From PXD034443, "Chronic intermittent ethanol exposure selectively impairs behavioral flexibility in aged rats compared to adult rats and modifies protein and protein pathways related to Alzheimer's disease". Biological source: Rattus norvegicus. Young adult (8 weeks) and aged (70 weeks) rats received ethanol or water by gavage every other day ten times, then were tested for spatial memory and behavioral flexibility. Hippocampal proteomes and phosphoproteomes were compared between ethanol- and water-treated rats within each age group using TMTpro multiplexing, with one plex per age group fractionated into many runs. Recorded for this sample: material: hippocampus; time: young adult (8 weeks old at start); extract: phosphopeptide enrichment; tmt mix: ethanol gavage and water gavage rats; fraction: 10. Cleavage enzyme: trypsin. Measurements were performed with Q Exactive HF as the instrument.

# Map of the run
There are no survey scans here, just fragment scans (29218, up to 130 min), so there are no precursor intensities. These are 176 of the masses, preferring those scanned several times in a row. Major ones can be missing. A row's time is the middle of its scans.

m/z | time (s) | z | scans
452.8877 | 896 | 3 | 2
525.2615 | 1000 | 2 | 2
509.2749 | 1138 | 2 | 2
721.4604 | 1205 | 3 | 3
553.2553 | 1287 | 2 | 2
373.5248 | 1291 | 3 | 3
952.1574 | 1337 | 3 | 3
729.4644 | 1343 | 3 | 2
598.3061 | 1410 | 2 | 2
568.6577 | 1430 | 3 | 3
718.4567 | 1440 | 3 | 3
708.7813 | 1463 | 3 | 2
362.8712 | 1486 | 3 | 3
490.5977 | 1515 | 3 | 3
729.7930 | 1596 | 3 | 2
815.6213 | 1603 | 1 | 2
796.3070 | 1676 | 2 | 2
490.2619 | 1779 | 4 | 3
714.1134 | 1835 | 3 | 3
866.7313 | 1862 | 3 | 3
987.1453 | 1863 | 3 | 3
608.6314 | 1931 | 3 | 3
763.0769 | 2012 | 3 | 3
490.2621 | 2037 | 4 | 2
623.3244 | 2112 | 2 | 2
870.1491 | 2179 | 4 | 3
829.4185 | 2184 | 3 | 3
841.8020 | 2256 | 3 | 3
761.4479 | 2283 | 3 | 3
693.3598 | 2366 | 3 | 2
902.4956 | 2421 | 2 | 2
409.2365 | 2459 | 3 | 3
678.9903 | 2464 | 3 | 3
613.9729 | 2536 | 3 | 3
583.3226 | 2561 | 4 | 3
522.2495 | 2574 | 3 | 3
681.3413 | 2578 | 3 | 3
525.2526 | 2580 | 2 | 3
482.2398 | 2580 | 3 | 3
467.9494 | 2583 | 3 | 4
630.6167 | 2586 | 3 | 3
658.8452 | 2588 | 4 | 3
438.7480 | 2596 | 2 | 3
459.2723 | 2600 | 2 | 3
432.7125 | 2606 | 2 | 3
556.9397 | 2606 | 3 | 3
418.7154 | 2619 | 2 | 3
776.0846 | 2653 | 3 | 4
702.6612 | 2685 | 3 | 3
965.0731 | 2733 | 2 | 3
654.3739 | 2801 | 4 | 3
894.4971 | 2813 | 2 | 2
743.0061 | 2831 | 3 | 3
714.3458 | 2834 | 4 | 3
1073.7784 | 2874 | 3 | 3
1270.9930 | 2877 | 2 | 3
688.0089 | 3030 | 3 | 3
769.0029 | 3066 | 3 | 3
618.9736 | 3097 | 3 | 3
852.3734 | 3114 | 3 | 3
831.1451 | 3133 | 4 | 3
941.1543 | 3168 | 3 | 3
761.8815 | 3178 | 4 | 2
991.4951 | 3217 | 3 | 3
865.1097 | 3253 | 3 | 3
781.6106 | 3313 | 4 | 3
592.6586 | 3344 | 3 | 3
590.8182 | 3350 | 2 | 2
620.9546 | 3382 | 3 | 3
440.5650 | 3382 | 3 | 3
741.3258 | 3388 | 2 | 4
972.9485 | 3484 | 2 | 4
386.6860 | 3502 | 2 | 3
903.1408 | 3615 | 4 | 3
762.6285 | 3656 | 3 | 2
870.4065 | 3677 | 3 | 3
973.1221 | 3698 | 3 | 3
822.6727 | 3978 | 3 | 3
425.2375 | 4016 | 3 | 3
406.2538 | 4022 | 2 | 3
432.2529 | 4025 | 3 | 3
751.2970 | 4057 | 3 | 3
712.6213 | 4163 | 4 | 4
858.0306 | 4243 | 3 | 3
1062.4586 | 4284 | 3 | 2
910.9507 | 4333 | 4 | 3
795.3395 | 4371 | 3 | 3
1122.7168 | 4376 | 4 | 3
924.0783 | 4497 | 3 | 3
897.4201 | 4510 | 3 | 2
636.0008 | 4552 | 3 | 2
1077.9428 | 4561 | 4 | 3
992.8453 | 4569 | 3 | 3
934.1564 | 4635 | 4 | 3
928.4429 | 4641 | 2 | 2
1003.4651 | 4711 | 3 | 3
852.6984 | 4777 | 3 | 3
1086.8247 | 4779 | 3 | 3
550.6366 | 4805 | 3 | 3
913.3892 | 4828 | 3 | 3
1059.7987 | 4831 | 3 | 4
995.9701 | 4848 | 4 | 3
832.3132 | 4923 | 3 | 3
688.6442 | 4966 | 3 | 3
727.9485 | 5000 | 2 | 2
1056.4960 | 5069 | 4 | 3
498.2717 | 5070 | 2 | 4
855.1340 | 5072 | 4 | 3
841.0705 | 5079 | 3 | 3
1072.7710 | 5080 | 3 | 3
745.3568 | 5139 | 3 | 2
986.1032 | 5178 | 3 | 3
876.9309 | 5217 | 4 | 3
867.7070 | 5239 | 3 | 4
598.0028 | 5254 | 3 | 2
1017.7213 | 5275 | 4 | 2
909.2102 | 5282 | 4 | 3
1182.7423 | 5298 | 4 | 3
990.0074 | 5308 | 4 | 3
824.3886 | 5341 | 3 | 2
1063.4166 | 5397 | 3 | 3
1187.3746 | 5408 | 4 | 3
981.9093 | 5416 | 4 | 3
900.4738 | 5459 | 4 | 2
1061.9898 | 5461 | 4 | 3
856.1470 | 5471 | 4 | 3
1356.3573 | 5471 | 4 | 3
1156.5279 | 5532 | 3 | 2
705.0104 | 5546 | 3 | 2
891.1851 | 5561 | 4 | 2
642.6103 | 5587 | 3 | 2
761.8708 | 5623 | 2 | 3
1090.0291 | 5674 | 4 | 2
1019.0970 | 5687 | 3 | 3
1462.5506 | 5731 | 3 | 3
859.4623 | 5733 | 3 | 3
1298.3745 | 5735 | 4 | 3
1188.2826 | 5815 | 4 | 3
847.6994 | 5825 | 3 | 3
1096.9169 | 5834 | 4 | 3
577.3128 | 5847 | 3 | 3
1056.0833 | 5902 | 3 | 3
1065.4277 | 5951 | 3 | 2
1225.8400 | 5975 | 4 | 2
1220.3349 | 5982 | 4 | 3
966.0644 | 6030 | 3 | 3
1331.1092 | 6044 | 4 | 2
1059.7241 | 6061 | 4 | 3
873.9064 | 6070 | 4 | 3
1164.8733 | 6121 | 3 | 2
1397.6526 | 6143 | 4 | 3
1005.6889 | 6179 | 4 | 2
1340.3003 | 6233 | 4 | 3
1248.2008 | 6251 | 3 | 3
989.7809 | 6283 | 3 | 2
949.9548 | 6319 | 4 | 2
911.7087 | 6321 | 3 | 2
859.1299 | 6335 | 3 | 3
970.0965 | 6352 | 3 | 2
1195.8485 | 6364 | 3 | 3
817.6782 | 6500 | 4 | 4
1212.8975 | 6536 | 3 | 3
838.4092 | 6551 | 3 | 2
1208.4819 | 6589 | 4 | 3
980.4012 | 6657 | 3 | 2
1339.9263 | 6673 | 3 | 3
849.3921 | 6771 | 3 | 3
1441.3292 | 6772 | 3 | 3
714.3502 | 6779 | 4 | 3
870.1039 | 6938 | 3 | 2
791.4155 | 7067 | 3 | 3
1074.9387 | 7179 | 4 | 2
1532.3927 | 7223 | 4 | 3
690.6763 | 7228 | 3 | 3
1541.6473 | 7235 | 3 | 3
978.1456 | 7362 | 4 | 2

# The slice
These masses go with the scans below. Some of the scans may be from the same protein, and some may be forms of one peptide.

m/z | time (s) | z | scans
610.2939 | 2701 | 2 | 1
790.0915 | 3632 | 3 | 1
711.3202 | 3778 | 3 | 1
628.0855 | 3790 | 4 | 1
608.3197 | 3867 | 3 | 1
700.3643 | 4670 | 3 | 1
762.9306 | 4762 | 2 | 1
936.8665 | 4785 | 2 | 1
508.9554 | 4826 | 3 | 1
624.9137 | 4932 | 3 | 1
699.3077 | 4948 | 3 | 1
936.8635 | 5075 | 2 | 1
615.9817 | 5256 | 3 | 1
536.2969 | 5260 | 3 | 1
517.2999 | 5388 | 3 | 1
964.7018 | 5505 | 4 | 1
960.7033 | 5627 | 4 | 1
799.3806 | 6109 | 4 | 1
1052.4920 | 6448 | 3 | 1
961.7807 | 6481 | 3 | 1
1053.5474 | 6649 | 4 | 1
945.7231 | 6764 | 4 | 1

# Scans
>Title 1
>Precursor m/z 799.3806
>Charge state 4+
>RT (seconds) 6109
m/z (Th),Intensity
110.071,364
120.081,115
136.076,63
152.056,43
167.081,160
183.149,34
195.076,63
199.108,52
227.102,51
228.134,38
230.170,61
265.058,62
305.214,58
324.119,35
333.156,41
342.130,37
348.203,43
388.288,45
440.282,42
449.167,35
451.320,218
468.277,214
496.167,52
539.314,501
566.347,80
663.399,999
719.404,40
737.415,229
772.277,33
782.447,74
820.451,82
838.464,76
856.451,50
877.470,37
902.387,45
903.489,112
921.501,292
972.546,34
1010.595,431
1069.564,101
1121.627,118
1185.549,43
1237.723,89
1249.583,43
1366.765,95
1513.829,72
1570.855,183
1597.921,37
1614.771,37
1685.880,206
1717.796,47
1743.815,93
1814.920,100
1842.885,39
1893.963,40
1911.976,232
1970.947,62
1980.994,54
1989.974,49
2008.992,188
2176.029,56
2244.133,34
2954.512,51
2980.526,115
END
Peak labels: 451.320 (y1), 566.347 (y2), 663.399 (y3), 1010.595 (y6), 1237.723 (y8), 1366.765 (y9), 1513.829 (y10), 1570.855 (y11), 1685.880 (y12), 1814.920 (y13), 1911.976 (y14), 2176.029 (y16), 468.277 (b1), 539.314 (b2), 737.415 (b4), 838.464 (b5), 782.447 (y4-H2O), 1121.627 (y7-NH3), 1893.963 (y14-H2O), 1980.994 (y15-H3PO4), 719.404 (b4-H2O), 820.451 (b5-H2O), 921.501 (b6-H3PO4), 1185.549 (b8-H3PO4), 440.282 (a1), 199.108 (int(PT)), 227.102 (int(PE)), 228.134 (int(VQ)), 265.058 (int(PS(ph))), 324.119 (int(PED-H2O)), 342.130 (int(PED)), 348.203 (int(PLH)), 449.167 (int(EDGF)), 110.071 (imm. H), 120.081 (imm. F), 136.076 (imm. Y), 305.214 (tag ion)
Peptide matches:
1. (tmtpro)-YAPTTT(ph)PS(ph)PEDGFEVQPLHPDK(tmtpro) (high, 98%)

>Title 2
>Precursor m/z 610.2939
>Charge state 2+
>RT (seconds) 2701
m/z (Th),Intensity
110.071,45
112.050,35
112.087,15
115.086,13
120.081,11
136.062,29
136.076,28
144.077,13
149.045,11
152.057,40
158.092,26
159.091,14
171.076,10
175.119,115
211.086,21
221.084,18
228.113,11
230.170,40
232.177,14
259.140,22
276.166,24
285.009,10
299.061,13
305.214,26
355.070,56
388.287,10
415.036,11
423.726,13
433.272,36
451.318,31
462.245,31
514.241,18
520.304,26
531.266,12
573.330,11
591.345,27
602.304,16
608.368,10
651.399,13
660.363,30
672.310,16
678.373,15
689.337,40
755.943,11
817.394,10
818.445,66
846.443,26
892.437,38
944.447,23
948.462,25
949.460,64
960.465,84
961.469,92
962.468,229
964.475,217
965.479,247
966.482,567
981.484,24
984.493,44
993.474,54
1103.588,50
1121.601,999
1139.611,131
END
Peak labels: 175.119 (y1), 276.166 (y2), 462.245 (y3), 433.272 (b1), 520.304 (b2), 591.345 (b3), 158.092 (y1-NH3), 259.140 (y2-NH3), 531.266 (y4-H3PO4), 602.304 (y5-H3PO4), 689.337 (y6-H3PO4), 573.330 (b3-H2O), 660.363 (b4-H3PO4), 846.443 (b5-H3PO4), 112.087 (imm. R-NH3), 159.091 (imm. W), 305.214 (tag ion)
Peptide matches:
1. (tmtpro)-QSAS(ph)WTR (fairly high, 90%)

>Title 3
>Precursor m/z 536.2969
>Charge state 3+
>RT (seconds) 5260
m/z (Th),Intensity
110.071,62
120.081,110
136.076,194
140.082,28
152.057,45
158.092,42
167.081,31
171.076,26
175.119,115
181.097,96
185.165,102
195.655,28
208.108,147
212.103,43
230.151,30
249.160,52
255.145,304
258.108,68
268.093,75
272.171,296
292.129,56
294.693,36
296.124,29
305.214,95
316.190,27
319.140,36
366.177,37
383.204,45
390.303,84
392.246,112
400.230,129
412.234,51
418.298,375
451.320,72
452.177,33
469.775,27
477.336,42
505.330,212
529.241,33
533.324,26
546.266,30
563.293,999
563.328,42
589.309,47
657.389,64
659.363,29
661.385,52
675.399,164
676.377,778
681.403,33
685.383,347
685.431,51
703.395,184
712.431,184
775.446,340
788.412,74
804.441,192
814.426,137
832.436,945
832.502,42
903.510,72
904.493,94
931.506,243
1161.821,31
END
Peak labels: 175.119 (y1), 272.171 (y2), 400.230 (y3), 563.293 (y4), 676.377 (y5), 775.446 (y6), 904.493 (y7), 418.298 (b1), 533.324 (b2), 703.395 (b4), 832.436 (b5), 931.506 (b6), 158.092 (y1-NH3), 255.145 (y2-NH3), 383.204 (y3-NH3), 546.266 (y4-NH3), 685.383 (b4-H2O), 814.426 (b5-H2O), 390.303 (a1), 505.330 (a2), 675.399 (a4), 804.441 (a5), 903.510 (a6), 171.076 (int(S(-h2o)T)), 292.129 (int(YQ)), 136.076 (imm. Y), 305.214 (tag ion)
Peptide matches:
1. (tmtpro)-IDS(-h2o)TEVIYQPR (medium, 70%)
2. (tmtpro)-IDST(-h2o)EVIYQPR (very low, 15%)
The doubt is over which residue is modified.

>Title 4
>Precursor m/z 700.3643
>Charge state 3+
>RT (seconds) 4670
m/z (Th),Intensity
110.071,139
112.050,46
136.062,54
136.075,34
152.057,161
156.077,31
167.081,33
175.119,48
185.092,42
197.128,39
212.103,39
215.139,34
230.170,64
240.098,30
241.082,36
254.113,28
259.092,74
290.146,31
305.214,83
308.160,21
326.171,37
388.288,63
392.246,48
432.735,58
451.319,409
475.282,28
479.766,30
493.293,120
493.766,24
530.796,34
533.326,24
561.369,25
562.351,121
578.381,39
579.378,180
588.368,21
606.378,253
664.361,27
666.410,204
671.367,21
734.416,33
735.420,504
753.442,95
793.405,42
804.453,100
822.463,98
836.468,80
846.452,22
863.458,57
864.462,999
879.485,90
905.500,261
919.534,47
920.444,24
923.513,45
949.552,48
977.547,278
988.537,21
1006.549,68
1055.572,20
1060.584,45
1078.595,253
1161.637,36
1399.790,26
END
Peak labels: 451.319 (y1), 579.378 (y2), 666.410 (y3), 753.442 (y4), 920.444 (y5), 392.246 (b1), 493.293 (b2), 606.378 (b3), 735.420 (b4), 864.462 (b5), 977.547 (b6), 1078.595 (b7), 561.369 (y2-H2O), 562.351 (y2-NH3), 822.463 (y5-H3PO4), 923.513 (y6-H3PO4), 475.282 (b2-H2O), 588.368 (b3-H2O), 846.452 (b5-H2O), 1060.584 (b7-H2O), 1161.637 (b8-H2O), 578.381 (a3), 836.468 (a5), 949.552 (a6), 197.128 (int(TI-H2O)), 215.139 (int(TI)), 241.082 (int(EE-H2O)), 259.092 (int(EE)), 305.214 (tag ion)
Peptide matches:
1. (tmtpro)-STIEEITTS(ph)SSQK(tmtpro) (fairly high, 95%)

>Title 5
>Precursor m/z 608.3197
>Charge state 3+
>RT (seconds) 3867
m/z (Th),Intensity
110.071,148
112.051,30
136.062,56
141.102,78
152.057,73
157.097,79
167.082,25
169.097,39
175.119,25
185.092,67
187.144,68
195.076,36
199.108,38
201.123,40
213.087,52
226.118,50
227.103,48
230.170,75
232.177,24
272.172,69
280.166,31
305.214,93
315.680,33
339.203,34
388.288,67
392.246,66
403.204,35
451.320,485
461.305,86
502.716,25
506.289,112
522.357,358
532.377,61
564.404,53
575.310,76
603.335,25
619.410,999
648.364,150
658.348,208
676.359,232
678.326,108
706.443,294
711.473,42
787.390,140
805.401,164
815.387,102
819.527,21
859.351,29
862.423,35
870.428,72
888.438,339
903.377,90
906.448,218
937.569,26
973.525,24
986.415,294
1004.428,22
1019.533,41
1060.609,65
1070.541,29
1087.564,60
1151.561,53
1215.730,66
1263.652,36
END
Peak labels: 451.320 (y1), 522.357 (y2), 619.410 (y3), 706.443 (y4), 819.527 (y5), 392.246 (b1), 506.289 (b2), 903.377 (b5), 1004.428 (b6), 575.310 (b3-H3PO4), 676.359 (b4-H3PO4), 805.401 (b5-H3PO4), 906.448 (b6-H3PO4), 986.415 (b6-H2O), 1019.533 (b7-H3PO4), 141.102 (int(PA-CO)), 157.097 (int(SP-CO)), 167.082 (int(SP-H2O)), 169.097 (int(PA)), 185.092 (int(SP)), 201.123 (int(LS)), 305.214 (tag ion)
Peptide matches:
1. (tmtpro)-SNS(ph)TETLSPAK(tmtpro) (fairly high, 85%)
2. (tmtpro)-SNST(ph)ETLSPAK(tmtpro) (very low, 15%)
The doubt is over which residue is modified.

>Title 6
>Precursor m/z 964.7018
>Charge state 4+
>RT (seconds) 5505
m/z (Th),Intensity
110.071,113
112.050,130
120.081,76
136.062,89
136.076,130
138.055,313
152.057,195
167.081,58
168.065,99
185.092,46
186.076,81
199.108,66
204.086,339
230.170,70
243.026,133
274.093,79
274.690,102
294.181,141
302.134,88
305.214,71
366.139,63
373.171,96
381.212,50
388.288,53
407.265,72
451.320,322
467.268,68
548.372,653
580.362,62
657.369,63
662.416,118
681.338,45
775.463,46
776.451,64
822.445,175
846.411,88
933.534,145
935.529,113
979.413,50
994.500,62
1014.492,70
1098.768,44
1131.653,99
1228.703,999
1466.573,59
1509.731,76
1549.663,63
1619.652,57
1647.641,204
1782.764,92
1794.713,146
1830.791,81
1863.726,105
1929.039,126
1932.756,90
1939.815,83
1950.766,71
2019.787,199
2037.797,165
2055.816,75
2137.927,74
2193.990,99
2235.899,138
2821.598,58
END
Peak labels: 451.320 (y1), 548.372 (y2), 274.690 (y2++), 662.416 (y3), 822.445 (y4), 935.529 (y5), 1131.653 (y7), 1228.703 (y8), 1647.641 (b12), 1794.713 (b13), 2055.816 (b16), 1466.573 (b11-H2O), 1549.663 (b12-H3PO4), 1863.726 (b14-H2O), 1950.766 (b15-H2O), 2037.797 (b16-H2O), 979.413 (b16-H3PO4++), 2235.899 (b18-H2O), 1619.652 (a12), 167.081 (int(SP-H2O)), 185.092 (int(SP)), 199.108 (int(PT)), 294.181 (int(PPV)), 373.171 (int(SSPT)), 381.212 (int(SPPV)), 407.265 (int(PPVL)), 681.338 (int(PPVLC(cam)N)), 120.081 (imm. F), 136.076 (imm. Y), 305.214 (tag ion)
Peptide matches:
1. (tmtpro)-RSSM(ox)SSC(cam)GS(ph)SGYFSSSPTLSSSPPVLC(cam)NPK(tmtpro) (very low, 30%)
2. (tmtpro)-RSSM(ox)SSC(cam)GSS(ph)GYFSSSPTLSSSPPVLC(cam)NPK(tmtpro) (very low, 15%)
3. (tmtpro)-RSSM(ox)SS(ph)C(cam)GSSGYFSSSPTLSSSPPVLC(cam)NPK(tmtpro) (very low, 15%)
4. (tmtpro)-RSSM(ox)S(ph)SC(cam)GSSGYFSSSPTLSSSPPVLC(cam)NPK(tmtpro) (very low, 15%)
The doubt is over which residue is modified.

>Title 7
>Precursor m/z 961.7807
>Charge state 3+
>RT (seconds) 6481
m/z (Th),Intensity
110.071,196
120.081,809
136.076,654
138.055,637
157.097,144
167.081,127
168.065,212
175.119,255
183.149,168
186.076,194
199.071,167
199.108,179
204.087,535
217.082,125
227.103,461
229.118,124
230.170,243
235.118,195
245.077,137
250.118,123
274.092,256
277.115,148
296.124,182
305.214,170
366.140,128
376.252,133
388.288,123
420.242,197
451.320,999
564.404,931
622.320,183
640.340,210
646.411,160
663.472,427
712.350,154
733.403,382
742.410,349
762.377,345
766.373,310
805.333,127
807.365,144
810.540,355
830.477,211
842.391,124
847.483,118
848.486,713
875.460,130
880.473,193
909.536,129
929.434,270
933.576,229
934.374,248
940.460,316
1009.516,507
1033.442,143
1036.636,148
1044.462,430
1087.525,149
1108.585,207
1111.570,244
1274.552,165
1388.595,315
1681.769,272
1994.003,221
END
Peak labels: 451.320 (y1), 564.404 (y2), 663.472 (y3), 810.540 (y4), 1036.636 (y6), 376.252 (b1), 622.320 (b3), 766.373 (b5), 929.434 (b6), 1044.462 (b7), 1274.552 (b9), 1388.595 (b10), 120.081 (imm. F), 136.076 (imm. Y), 305.214 (tag ion)
Peptide matches:
1. (tmtpro)-AMDSGYDTENYES(ph)PEFVLK(tmtpro) (fairly high, 90%)
2. (tmtpro)-AMDSGYDTENY(ph)ESPEFVLK(tmtpro) (very low, 5%)
The doubt is over which residue is modified.

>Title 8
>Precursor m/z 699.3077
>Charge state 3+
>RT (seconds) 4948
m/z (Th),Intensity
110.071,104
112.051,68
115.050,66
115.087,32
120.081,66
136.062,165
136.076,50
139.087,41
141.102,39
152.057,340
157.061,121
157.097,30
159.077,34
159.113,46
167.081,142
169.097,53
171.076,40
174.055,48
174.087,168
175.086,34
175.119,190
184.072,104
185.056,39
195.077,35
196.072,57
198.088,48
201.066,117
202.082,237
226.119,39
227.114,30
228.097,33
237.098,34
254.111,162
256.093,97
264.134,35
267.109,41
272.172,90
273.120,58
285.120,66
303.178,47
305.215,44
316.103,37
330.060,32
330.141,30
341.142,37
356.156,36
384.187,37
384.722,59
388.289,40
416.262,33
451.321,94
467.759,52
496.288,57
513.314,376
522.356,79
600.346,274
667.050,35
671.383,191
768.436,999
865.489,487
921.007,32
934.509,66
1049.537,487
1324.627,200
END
Peak labels: none made
Peptide matches: no peptide assigned

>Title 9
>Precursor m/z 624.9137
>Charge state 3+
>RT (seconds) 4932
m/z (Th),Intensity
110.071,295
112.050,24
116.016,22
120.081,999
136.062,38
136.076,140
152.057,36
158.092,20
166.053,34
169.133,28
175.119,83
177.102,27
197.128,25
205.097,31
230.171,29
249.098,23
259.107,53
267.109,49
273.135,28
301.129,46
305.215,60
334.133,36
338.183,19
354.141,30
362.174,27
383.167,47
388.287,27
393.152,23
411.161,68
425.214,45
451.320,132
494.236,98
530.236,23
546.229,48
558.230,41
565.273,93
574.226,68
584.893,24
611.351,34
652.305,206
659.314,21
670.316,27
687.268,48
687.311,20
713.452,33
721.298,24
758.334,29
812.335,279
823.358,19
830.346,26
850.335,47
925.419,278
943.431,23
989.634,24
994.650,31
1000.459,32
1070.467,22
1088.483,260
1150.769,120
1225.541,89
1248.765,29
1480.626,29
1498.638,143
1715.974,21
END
Peak labels: 175.119 (y1), 338.183 (y2), 425.214 (y3), 687.268 (b6), 850.335 (b7), 158.092 (y1-NH3), 494.236 (y4-H3PO4), 565.273 (y5-H3PO4), 652.305 (y6-H3PO4), 812.335 (y7-H3PO4), 925.419 (y8-H3PO4), 1088.483 (y9-H3PO4), 1225.541 (y10-H3PO4), 1498.638 (y13-H3PO4), 823.358 (y14-H3PO4++), 259.107 (b2-H2O), 177.102 (int(FG-CO)), 205.097 (int(FG)), 249.098 (int(EH-H2O)), 267.109 (int(EH)), 273.135 (int(HY-CO)), 301.129 (int(HY)), 354.141 (int(SEH)), 411.161 (int(GSEH)), 110.071 (imm. H), 120.081 (imm. F), 136.076 (imm. Y)
Peptide matches:
1. (ac)-SFGSEHYLC(cam)SAS(ph)SYR (fairly high, 95%)

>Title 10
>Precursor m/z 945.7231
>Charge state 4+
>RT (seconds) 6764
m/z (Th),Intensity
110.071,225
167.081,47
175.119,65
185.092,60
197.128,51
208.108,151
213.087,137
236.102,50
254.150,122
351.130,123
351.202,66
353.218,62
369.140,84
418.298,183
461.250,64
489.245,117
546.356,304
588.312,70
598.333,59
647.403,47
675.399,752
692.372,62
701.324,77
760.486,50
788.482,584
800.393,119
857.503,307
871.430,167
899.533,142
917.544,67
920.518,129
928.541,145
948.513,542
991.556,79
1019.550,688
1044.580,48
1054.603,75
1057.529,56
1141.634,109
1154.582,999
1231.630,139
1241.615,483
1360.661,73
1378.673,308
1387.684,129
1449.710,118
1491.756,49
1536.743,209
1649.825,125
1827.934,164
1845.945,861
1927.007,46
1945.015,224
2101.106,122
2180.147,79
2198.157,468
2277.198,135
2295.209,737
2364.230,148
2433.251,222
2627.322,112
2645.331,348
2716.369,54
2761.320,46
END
Peak labels: 175.119 (y1), 598.333 (y4), 871.430 (y7), 1057.529 (y9), 1154.582 (y10), 1241.615 (y11), 1378.673 (y12), 1449.710 (y13), 1536.743 (y14), 1649.825 (y15), 1845.945 (y17), 1945.015 (y18), 2101.106 (y20), 2198.157 (y21), 2295.209 (y22), 2761.320 (y26), 418.298 (b1), 546.356 (b2), 675.399 (b3), 788.482 (b4), 948.513 (b5), 1019.550 (b6), 1231.630 (b8), 1360.661 (y12-H2O), 1827.934 (y17-H2O), 1927.007 (y18-H2O), 2180.147 (y21-H2O), 2277.198 (y22-H2O), 2364.230 (y23-H3PO4), 1387.684 (b10-H3PO4), 647.403 (a3), 760.486 (a4), 920.518 (a5), 991.556 (a6), 167.081 (int(SP-H2O)), 185.092 (int(SP)), 197.128 (int(VP)), 213.087 (int(PD)), 254.150 (int(PGV)), 351.202 (int(PPGV)), 353.218 (int(PGVV)), 110.071 (imm. H)
Peptide matches:
1. (tmtpro)-LQELC(cam)APDSS(ph)PPGVVPVLSAHSPSVGSEYFIR (fairly high, 90%)
2. (tmtpro)-LQELC(cam)APDS(ph)SPPGVVPVLSAHSPSVGSEYFIR (very low, 10%)
The doubt is over which residue is modified.

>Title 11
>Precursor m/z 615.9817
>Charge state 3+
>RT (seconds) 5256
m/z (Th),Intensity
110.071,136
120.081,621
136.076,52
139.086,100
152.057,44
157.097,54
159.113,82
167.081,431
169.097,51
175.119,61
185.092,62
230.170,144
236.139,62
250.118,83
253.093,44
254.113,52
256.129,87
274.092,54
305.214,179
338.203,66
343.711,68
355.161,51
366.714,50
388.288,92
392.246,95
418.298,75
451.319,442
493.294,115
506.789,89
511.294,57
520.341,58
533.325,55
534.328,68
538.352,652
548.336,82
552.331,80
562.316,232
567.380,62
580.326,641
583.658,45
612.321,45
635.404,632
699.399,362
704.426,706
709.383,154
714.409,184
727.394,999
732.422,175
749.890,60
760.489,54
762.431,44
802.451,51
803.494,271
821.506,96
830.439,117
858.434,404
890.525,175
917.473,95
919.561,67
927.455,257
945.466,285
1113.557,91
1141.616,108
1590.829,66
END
Peak labels: 451.319 (y1), 538.352 (y2), 635.404 (y3), 392.246 (b1), 493.294 (b2), 580.326 (b3), 727.394 (b4), 858.434 (b5), 945.466 (b6), 520.341 (y2-H2O), 704.426 (y4-H3PO4), 803.494 (y5-H3PO4), 890.525 (y6-H3PO4), 562.316 (b3-H2O), 709.383 (b4-H2O), 927.455 (b6-H2O), 1113.557 (b8-H3PO4), 552.331 (a3), 699.399 (a4), 830.439 (a5), 917.473 (a6), 157.097 (int(PS-CO)), 167.081 (int(PS-H2O)), 185.092 (int(PS)), 120.081 (imm. F), 305.214 (tag ion)
Peptide matches:
1. (tmtpro)-STSFMSVS(ph)PSK(tmtpro) (high, 99%)

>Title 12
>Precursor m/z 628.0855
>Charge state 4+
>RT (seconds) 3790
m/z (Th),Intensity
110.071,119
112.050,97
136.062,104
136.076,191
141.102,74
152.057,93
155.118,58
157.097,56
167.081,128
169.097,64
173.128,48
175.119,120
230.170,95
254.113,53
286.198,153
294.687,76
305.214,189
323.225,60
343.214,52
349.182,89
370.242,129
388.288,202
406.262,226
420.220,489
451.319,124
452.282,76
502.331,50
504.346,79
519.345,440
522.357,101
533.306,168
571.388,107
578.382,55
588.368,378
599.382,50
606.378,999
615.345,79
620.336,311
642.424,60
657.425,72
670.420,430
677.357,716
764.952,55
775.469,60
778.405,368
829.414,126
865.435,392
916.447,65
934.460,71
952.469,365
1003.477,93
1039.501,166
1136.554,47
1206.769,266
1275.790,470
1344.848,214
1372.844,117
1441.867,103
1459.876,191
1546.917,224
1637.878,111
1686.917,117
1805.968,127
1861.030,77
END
Peak labels: 175.119 (y1), 349.182 (y3), 420.220 (y4), 533.306 (y5), 620.336 (y6), 677.357 (y7), 778.405 (y8), 865.435 (y9), 952.469 (y10), 1039.501 (y11), 1136.554 (y12), 406.262 (b1), 519.345 (b2), 606.378 (b3), 1206.769 (b6), 934.460 (y10-H2O), 1637.878 (y14-H3PO4), 1805.968 (y16-H3PO4), 588.368 (b3-H2O), 1275.790 (b7-H3PO4), 1372.844 (b8-H3PO4), 1459.876 (b9-H3PO4), 1546.917 (b10-H3PO4), 578.382 (a3), 141.102 (int(PA-CO)), 169.097 (int(PA)), 504.346 (int(AK(tmtpro))), 305.214 (tag ion)
Peptide matches:
1. (tmtpro)-TLSPAK(tmtpro)S(ph)PSSSTGSIASSR (high, 99%)

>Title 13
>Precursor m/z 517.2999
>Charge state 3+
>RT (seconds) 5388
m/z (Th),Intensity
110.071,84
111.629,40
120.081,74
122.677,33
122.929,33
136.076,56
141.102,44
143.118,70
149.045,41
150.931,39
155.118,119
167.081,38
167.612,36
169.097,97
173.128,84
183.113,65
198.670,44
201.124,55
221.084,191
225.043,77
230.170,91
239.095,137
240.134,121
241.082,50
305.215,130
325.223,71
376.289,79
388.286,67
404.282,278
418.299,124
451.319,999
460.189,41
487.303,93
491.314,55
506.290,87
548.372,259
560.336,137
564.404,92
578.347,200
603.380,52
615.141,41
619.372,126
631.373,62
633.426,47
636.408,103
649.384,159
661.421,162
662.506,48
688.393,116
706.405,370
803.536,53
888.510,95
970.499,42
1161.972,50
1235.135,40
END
Peak labels: 451.319 (y1), 564.404 (y2), 404.282 (b1), 491.314 (b2), 578.347 (b3), 649.384 (b4), 706.405 (b5), 633.426 (y3-H3PO4), 803.536 (y5-H3PO4), 560.336 (b3-H2O), 631.373 (b4-H2O), 688.393 (b5-H2O), 888.510 (b7-H3PO4), 376.289 (a1), 305.215 (tag ion)
Peptide matches:
1. (tmtpro)-VSSAGLS(ph)LK(tmtpro) (high, 99%)

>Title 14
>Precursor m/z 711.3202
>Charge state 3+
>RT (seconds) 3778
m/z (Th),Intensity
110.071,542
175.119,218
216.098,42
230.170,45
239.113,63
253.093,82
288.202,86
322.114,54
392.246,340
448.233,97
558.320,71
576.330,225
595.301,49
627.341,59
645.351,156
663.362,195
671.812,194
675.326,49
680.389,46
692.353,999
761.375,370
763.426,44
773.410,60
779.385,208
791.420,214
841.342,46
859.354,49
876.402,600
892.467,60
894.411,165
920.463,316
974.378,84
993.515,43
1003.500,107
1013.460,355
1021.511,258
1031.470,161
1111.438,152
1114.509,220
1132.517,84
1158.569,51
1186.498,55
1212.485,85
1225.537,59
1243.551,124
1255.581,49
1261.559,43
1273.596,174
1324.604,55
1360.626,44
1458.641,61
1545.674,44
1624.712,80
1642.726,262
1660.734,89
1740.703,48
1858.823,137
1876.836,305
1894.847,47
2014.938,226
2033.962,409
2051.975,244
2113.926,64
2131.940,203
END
Peak labels: 175.119 (y1), 288.202 (y2), 448.233 (y3), 595.301 (y4), 692.353 (y5), 859.354 (y6), 974.378 (y7), 1111.438 (y8), 1212.485 (y9), 1740.703 (y14), 392.246 (b1), 576.330 (b3), 663.362 (b4), 791.420 (b5), 920.463 (b6), 1021.511 (b7), 1158.569 (b8), 1273.596 (b9), 675.326 (y5-NH3), 761.375 (y6-H3PO4), 841.342 (y6-H2O), 876.402 (y7-H3PO4), 1013.460 (y8-H3PO4), 1114.509 (y9-H3PO4), 1243.551 (y10-H3PO4), 1458.641 (y12-H3PO4), 1545.674 (y13-H3PO4), 1642.726 (y14-H3PO4), 558.320 (b3-H2O), 645.351 (b4-H2O), 773.410 (b5-H2O), 1003.500 (b7-H2O), 1255.581 (b9-H2O), 671.812 (b10-H3PO4++), 763.426 (a5), 892.467 (a6), 993.515 (a7), 2131.940 (prec), 216.098 (int(SQ)), 239.113 (int(TH)), 253.093 (int(HD)), 110.071 (imm. H)
Peptide matches:
1. (tmtpro)-SPSSQETHDS(ph)PFC(cam)LR (high, 99%)

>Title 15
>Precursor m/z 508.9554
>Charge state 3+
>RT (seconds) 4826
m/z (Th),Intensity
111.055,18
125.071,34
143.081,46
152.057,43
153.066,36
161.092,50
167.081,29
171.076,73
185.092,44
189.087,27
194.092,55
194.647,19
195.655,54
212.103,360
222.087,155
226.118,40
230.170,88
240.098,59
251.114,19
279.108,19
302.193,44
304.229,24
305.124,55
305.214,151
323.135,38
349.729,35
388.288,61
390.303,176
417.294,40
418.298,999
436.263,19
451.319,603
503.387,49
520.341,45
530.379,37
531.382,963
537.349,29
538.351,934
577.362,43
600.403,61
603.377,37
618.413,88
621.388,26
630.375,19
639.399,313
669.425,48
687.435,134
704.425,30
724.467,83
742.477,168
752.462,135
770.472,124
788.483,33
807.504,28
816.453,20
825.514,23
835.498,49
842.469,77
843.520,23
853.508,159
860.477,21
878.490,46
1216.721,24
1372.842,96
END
Peak labels: 451.319 (y1), 538.351 (y2), 639.399 (y3), 418.298 (b1), 531.382 (b2), 618.413 (b3), 520.341 (y2-H2O), 621.388 (y3-H2O), 600.403 (b3-H2O), 687.435 (b4-H3PO4), 788.483 (b5-H3PO4), 390.303 (a1), 503.387 (a2), 161.092 (int(TS-CO)), 171.076 (int(TS-H2O)), 189.087 (int(TS)), 305.214 (tag ion)
Peptide matches:
1. (tmtpro)-ILSS(ph)TTSK(tmtpro) (medium, 80%)
2. (tmtpro)-ILSST(ph)TSK(tmtpro) (very low, 15%)
The doubt is over which residue is modified.

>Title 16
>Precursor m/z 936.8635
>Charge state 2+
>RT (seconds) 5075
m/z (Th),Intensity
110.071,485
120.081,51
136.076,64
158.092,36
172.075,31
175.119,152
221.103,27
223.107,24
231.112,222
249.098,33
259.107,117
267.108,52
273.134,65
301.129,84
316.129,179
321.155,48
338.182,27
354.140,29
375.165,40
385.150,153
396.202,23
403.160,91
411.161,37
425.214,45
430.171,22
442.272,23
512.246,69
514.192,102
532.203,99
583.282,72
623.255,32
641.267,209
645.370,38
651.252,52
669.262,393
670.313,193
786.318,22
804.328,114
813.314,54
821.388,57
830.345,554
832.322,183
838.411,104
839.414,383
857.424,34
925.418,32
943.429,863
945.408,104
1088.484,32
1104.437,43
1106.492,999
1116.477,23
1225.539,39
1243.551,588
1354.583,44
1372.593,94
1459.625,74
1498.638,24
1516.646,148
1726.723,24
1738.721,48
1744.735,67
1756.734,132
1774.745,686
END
The same neutral mass as scan 9, in a different charge state, but 2 min later. A modification may sit on another residue here, which would move the fragments between the two sites. The peaks in common include that scan's y1, y2 and y3.
Peak labels: 175.119 (y1), 338.182 (y2), 425.214 (y3), 512.246 (y4), 583.282 (y5), 670.313 (y6), 830.345 (y7), 943.429 (y8), 1106.492 (y9), 1243.551 (y10), 1372.593 (y11), 1459.625 (y12), 1516.646 (y13), 158.092 (y1-NH3), 321.155 (y2-NH3), 813.314 (y7-NH3), 925.418 (y8-H2O), 1088.484 (y9-H2O), 1225.539 (y10-H2O), 1354.583 (y11-H2O), 1498.638 (y13-H2O), 259.107 (b2-H3PO4), 316.129 (b3-H3PO4), 403.160 (b4-H3PO4), 532.203 (b5-H3PO4), 669.262 (b6-H3PO4), 832.322 (b7-H3PO4), 945.408 (b8-H3PO4), 249.098 (int(EH-H2O)), 267.108 (int(EH)), 273.134 (int(HY-CO)), 301.129 (int(HY)), 354.140 (int(SEH)), 411.161 (int(GSEH)), 430.171 (int(EHY)), 110.071 (imm. H), 120.081 (imm. F), 136.076 (imm. Y)
Peptide matches:
1. (ac)-S(ph)FGSEHYLC(cam)SASSYR (high, 99%)

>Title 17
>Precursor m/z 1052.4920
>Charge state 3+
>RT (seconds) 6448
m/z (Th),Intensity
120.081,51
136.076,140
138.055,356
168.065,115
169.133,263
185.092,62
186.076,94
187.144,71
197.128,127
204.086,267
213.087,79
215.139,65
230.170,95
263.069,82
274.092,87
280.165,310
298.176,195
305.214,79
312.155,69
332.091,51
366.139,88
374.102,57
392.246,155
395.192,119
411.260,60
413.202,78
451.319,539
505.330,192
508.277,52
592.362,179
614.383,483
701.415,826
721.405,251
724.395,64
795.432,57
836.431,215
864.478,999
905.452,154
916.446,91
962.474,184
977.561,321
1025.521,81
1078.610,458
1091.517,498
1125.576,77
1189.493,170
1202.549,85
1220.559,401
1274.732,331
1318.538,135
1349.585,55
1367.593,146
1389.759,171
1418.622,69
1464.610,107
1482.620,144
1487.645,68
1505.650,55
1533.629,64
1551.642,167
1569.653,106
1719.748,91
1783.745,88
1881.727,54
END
Peak labels: 451.319 (y1), 614.383 (y2), 701.415 (y3), 864.478 (y4), 977.561 (y5), 1078.610 (y6), 1274.732 (y8), 1389.759 (y9), 392.246 (b1), 505.330 (b2), 592.362 (b3), 721.405 (b4), 836.431 (b5), 1189.493 (b8), 1318.538 (b9), 1881.727 (b14), 905.452 (b6-H3PO4), 962.474 (b7-H3PO4), 1091.517 (b8-H3PO4), 1220.559 (b9-H3PO4), 1367.593 (b10-H3PO4), 1482.620 (b11-H3PO4), 1569.653 (b12-H3PO4), 1783.745 (b14-H3PO4), 169.133 (int(PV-CO)), 185.092 (int(DP-CO)), 187.144 (int(TL-CO)), 197.128 (int(PV)), 213.087 (int(DP)), 215.139 (int(TL)), 263.069 (int(M(ox)D)), 280.165 (int(PVT-H2O)), 298.176 (int(PVT)), 312.155 (int(VDP)), 411.260 (int(PVTL)), 413.202 (int(DPVT)), 136.076 (imm. Y), 305.214 (tag ion)
Peptide matches:
1. (tmtpro)-SLSEDS(ph)GEEM(ox)DSVDPVTLYSYK(tmtpro) (high, 99%)

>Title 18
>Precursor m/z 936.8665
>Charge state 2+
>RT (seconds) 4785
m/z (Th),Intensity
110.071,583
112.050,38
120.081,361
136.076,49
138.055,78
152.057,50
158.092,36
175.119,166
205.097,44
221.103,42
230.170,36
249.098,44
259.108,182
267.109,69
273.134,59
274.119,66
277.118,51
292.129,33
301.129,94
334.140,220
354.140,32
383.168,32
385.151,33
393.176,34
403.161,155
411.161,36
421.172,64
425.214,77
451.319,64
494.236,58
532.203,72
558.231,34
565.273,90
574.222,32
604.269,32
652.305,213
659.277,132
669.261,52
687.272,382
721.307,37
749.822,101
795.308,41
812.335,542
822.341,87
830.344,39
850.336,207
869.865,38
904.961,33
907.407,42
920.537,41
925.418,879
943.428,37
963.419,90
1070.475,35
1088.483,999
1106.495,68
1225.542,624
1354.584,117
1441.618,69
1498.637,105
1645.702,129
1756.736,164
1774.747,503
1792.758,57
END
The same neutral mass as scan 9, in a different charge state, but 2 min earlier. Recurring here: that scan's b6, b7, y1 and y3.
Peak labels: 175.119 (y1), 425.214 (y3), 277.118 (b2), 334.140 (b3), 421.172 (b4), 687.272 (b6), 850.336 (b7), 963.419 (b8), 158.092 (y1-NH3), 494.236 (y4-H3PO4), 565.273 (y5-H3PO4), 652.305 (y6-H3PO4), 812.335 (y7-H3PO4), 925.418 (y8-H3PO4), 1088.483 (y9-H3PO4), 1225.542 (y10-H3PO4), 1354.584 (y11-H3PO4), 1441.618 (y12-H3PO4), 721.307 (y12-H3PO4++), 1498.637 (y13-H3PO4), 749.822 (y13-H3PO4++), 1645.702 (y14-H3PO4), 259.108 (b2-H2O), 403.161 (b4-H2O), 532.203 (b5-H2O), 669.261 (b6-H2O), 393.176 (a4), 659.277 (a6), 822.341 (a7), 205.097 (int(FG)), 249.098 (int(EH-H2O)), 267.109 (int(EH)), 273.134 (int(HY-CO)), 274.119 (int(FGS-H2O)), 292.129 (int(FGS)), 301.129 (int(HY)), 354.140 (int(SEH)), 411.161 (int(GSEH)), 110.071 (imm. H), 120.081 (imm. F), 136.076 (imm. Y)
Peptide matches:
1. (ac)-SFGSEHYLC(cam)SAS(ph)SYR (fairly high, 95%)

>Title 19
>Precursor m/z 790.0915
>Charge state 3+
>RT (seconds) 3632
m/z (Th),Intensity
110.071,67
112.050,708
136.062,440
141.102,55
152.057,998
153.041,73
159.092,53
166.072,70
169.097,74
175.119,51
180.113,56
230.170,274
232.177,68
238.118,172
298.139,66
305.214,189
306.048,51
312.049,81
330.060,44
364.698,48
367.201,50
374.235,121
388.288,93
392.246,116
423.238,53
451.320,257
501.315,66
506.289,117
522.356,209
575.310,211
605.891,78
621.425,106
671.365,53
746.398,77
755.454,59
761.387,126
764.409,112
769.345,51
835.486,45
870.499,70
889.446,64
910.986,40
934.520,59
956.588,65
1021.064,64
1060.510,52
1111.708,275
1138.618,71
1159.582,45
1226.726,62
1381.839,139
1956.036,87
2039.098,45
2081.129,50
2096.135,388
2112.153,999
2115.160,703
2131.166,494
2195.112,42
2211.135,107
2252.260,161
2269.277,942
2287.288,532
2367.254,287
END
Peak labels: 451.320 (y1), 1111.708 (y5), 605.891 (y6++), 1381.839 (y8), 755.454 (y9++), 392.246 (b1), 506.289 (b2), 575.310 (b3-H3PO4), 761.387 (b4-H3PO4), 889.446 (b5-H3PO4), 1060.510 (b7-H3PO4), 1159.582 (b8-H3PO4), 159.092 (imm. W), 305.214 (tag ion)
Peptide matches:
1. (tmtpro)-SNS(ph)WQGNVGGNK(tmtpro)K(tmtpro) (fairly high, 90%)

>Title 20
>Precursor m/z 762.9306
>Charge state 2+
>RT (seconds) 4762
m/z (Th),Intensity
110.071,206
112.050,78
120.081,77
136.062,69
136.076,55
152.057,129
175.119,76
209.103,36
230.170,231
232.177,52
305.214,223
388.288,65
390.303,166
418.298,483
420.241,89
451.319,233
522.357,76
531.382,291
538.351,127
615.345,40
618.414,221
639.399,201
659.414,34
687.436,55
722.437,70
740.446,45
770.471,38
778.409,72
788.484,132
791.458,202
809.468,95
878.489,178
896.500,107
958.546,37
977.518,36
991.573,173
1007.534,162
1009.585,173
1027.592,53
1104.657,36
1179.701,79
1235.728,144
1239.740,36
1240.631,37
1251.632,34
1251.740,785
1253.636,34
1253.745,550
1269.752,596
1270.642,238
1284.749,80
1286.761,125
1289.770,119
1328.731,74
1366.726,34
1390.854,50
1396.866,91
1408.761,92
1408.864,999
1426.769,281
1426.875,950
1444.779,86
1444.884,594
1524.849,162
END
Peak labels: 451.319 (y1), 538.351 (y2), 639.399 (y3), 740.446 (y4), 418.298 (b1), 531.382 (b2), 618.414 (b3), 722.437 (y4-H2O), 809.468 (y5-H3PO4), 896.500 (y6-H3PO4), 1009.585 (y7-H3PO4), 687.436 (b4-H3PO4), 788.484 (b5-H3PO4), 390.303 (a1), 1524.849 (prec), 305.214 (tag ion)
Peptide matches:
1. (tmtpro)-ILSS(ph)TTSK(tmtpro) (fairly high, 95%)

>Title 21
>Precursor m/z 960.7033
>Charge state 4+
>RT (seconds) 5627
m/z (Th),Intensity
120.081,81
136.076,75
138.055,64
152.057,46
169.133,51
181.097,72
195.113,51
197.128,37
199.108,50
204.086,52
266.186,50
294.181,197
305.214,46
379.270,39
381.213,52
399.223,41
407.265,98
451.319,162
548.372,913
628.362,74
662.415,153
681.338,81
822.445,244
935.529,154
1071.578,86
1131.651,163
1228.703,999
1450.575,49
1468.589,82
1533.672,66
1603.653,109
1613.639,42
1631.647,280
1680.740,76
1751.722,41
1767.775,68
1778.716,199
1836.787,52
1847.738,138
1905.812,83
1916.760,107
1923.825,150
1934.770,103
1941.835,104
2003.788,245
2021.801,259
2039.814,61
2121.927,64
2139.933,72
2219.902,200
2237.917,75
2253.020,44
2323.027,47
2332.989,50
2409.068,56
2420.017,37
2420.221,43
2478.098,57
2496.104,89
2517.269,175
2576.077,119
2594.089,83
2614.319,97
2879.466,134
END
Peak labels: 451.319 (y1), 548.372 (y2), 662.415 (y3), 822.445 (y4), 935.529 (y5), 1131.651 (y7), 1228.703 (y8), 1468.589 (b11), 1631.647 (b12), 1778.716 (b13), 2039.814 (b16), 2237.917 (b18), 1450.575 (b11-H2O), 1533.672 (b12-H3PO4), 1613.639 (b12-H2O), 1680.740 (b13-H3PO4), 1767.775 (b14-H3PO4), 1847.738 (b14-H2O), 1934.770 (b15-H2O), 1941.835 (b16-H3PO4), 2021.801 (b16-H2O), 2139.933 (b18-H3PO4), 2219.902 (b18-H2O), 2253.020 (b19-H3PO4), 2332.989 (b19-H2O), 2420.017 (b20-H2O), 2594.089 (b22-H2O), 1603.653 (a12), 169.133 (int(PV-CO)), 181.097 (int(PT-H2O)), 195.113 (int(PP)), 197.128 (int(PV)), 199.108 (int(PT)), 294.181 (int(PPV)), 381.213 (int(SPPV)), 399.223 (int(SPTL)), 407.265 (int(PPVL)), 681.338 (int(PPVLC(cam)N)), 120.081 (imm. F), 136.076 (imm. Y), 305.214 (tag ion)
Peptide matches:
1. (tmtpro)-RSSMSSC(cam)GS(ph)SGYFSSSPTLSSSPPVLC(cam)NPK(tmtpro) (very low, 35%)
2. (tmtpro)-RSSMSS(ph)C(cam)GSSGYFSSSPTLSSSPPVLC(cam)NPK(tmtpro) (very low, 20%)
3. (tmtpro)-RSSMS(ph)SC(cam)GSSGYFSSSPTLSSSPPVLC(cam)NPK(tmtpro) (very low, 15%)
4. (tmtpro)-RSSMSSC(cam)GSS(ph)GYFSSSPTLSSSPPVLC(cam)NPK(tmtpro) (very low, 15%)
The doubt is over which residue is modified.

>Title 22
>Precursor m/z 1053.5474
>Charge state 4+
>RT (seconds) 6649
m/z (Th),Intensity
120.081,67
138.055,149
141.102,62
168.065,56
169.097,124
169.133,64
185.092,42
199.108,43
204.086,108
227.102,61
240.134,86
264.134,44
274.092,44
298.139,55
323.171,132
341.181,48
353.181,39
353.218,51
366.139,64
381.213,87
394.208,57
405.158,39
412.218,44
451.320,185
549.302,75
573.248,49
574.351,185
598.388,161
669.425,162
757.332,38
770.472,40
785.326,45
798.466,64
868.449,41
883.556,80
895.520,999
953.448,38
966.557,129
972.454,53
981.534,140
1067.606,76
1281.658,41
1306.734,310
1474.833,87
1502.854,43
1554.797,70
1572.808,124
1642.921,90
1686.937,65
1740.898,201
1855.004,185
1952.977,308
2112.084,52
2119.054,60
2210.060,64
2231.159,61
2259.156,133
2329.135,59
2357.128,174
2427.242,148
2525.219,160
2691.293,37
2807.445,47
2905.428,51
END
Peak labels: 451.320 (y1), 598.388 (y2), 669.425 (y3), 798.466 (y4), 895.520 (y5), 966.557 (y6), 1067.606 (y7), 1306.734 (y10), 1502.854 (y12), 1686.937 (y14), 868.449 (b5), 981.534 (b6), 1572.808 (b13), 1740.898 (b15), 1952.977 (b17), 2210.060 (b19), 2357.128 (b20), 2525.219 (b22), 2905.428 (b26), 574.351 (b3-H3PO4), 770.472 (b5-H3PO4), 883.556 (b6-H3PO4), 1474.833 (b13-H3PO4), 1554.797 (b13-H2O), 1642.921 (b15-H3PO4), 2112.084 (b19-H3PO4), 2427.242 (b22-H3PO4), 2691.293 (b24-H2O), 2807.445 (b26-H3PO4), 2329.135 (a20), 141.102 (int(PA-CO)), 169.097 (int(PA)), 185.092 (int(PS)), 199.108 (int(PE-CO)), 227.102 (int(PE)), 240.134 (int(PAA)), 298.139 (int(APE)), 341.181 (int(PAAT)), 353.181 (int(PAPS)), 353.218 (int(LPAA)), 381.213 (int(PSPV)), 405.158 (int(PC(cam)F)), 412.218 (int(PAATA)), 549.302 (int(PAPSPV)), 573.248 (int(PC(cam)FPA)), 120.081 (imm. F)
Peptide matches:
1. (tmtpro)-SLS(ph)PVLPAAHGSAPAPDPC(cam)FPAPSPVPAATAPEAFK(tmtpro) (fairly high, 95%)

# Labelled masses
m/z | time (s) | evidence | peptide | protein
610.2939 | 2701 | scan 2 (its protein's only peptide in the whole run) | (tmtpro)-QSAS(ph)WTR | Bad (rests on one peptide)
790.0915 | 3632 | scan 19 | (tmtpro)-SNS(ph)WQGNVGGNK(tmtpro)K(tmtpro) | Adam22
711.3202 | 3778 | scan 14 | (tmtpro)-SPSSQETHDS(ph)PFC(cam)LR | Deptor
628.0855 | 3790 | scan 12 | (tmtpro)-TLSPAK(tmtpro)S(ph)PSSSTGSIASSR | Adam22
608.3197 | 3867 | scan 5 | (tmtpro)-SNS(ph)TETLSPAK(tmtpro) (site uncertain) | Adam22
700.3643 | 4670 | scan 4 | (tmtpro)-STIEEITTS(ph)SSQK(tmtpro) | Ina
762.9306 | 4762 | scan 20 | (tmtpro)-ILSS(ph)TTSK(tmtpro) | Ina
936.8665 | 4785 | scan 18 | (ac)-SFGSEHYLC(cam)SAS(ph)SYR | Ina
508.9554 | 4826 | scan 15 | (tmtpro)-ILSS(ph)TTSK(tmtpro) (site uncertain) | Ina
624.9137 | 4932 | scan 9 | (ac)-SFGSEHYLC(cam)SAS(ph)SYR | Ina
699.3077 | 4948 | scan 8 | unknown | -
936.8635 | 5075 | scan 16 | (ac)-S(ph)FGSEHYLC(cam)SASSYR | Ina
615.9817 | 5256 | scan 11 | (tmtpro)-STSFMSVS(ph)PSK(tmtpro) | Deptor
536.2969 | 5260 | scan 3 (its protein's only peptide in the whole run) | (tmtpro)-IDS(-h2o)TEVIYQPR (site uncertain) | Stk11 (rests on one peptide)
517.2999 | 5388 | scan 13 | (tmtpro)-VSSAGLS(ph)LK(tmtpro) | Ina
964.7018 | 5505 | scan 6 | (tmtpro)-RSSM(ox)SSC(cam)GS(ph)SGYFSSSPTLSSSPPVLC(cam)NPK(tmtpro) (only a guess) | Deptor, if the peptide is right
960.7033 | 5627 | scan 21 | (tmtpro)-RSSMSSC(cam)GS(ph)SGYFSSSPTLSSSPPVLC(cam)NPK(tmtpro) (only a guess) | Deptor, if the peptide is right
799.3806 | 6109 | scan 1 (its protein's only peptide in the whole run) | (tmtpro)-YAPTTT(ph)PS(ph)PEDGFEVQPLHPDK(tmtpro) | Slc6a9 (rests on one peptide)
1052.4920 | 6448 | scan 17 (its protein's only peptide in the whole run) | (tmtpro)-SLSEDS(ph)GEEM(ox)DSVDPVTLYSYK(tmtpro) | Itih2 (rests on one peptide)
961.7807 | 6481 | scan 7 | (tmtpro)-AMDSGYDTENYES(ph)PEFVLK(tmtpro) (site uncertain) | Aatk
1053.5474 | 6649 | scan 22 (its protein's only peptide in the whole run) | (tmtpro)-SLS(ph)PVLPAAHGSAPAPDPC(cam)FPAPSPVPAATAPEAFK(tmtpro) | Arhgef18 (rests on one peptide)
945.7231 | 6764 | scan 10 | (tmtpro)-LQELC(cam)APDSS(ph)PPGVVPVLSAHSPSVGSEYFIR (site uncertain) | Aatk

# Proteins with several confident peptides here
- Scans 4, 9, 13, 15, 16, 18 and 20: 4 peptides of Alpha-internexin (Ina, P23565). These scans cover residues 2-16, 431-447 and 492-504 of its 505 residues.
- Scans 5, 12 and 19: 3 peptides of ADAM metallopeptidase domain 22 (Adam22, A0A8I6AMW2). These scans cover residues 858-870 and 881-904 of its 932 residues.
- Scans 7 and 10: 2 peptides of Apoptosis-associated tyrosine kinase (Aatk, A0ABK0M0C0). These scans cover residues 513-544 and 944-962 of its 1400 residues.
- Scans 11 and 14: 2 peptides of DEP domain containing MTOR-interacting protein (Deptor, F1M8Y4). These scans cover residues 235-249 and 258-268 of its 426 residues. Scans 6 and 21 may belong here too.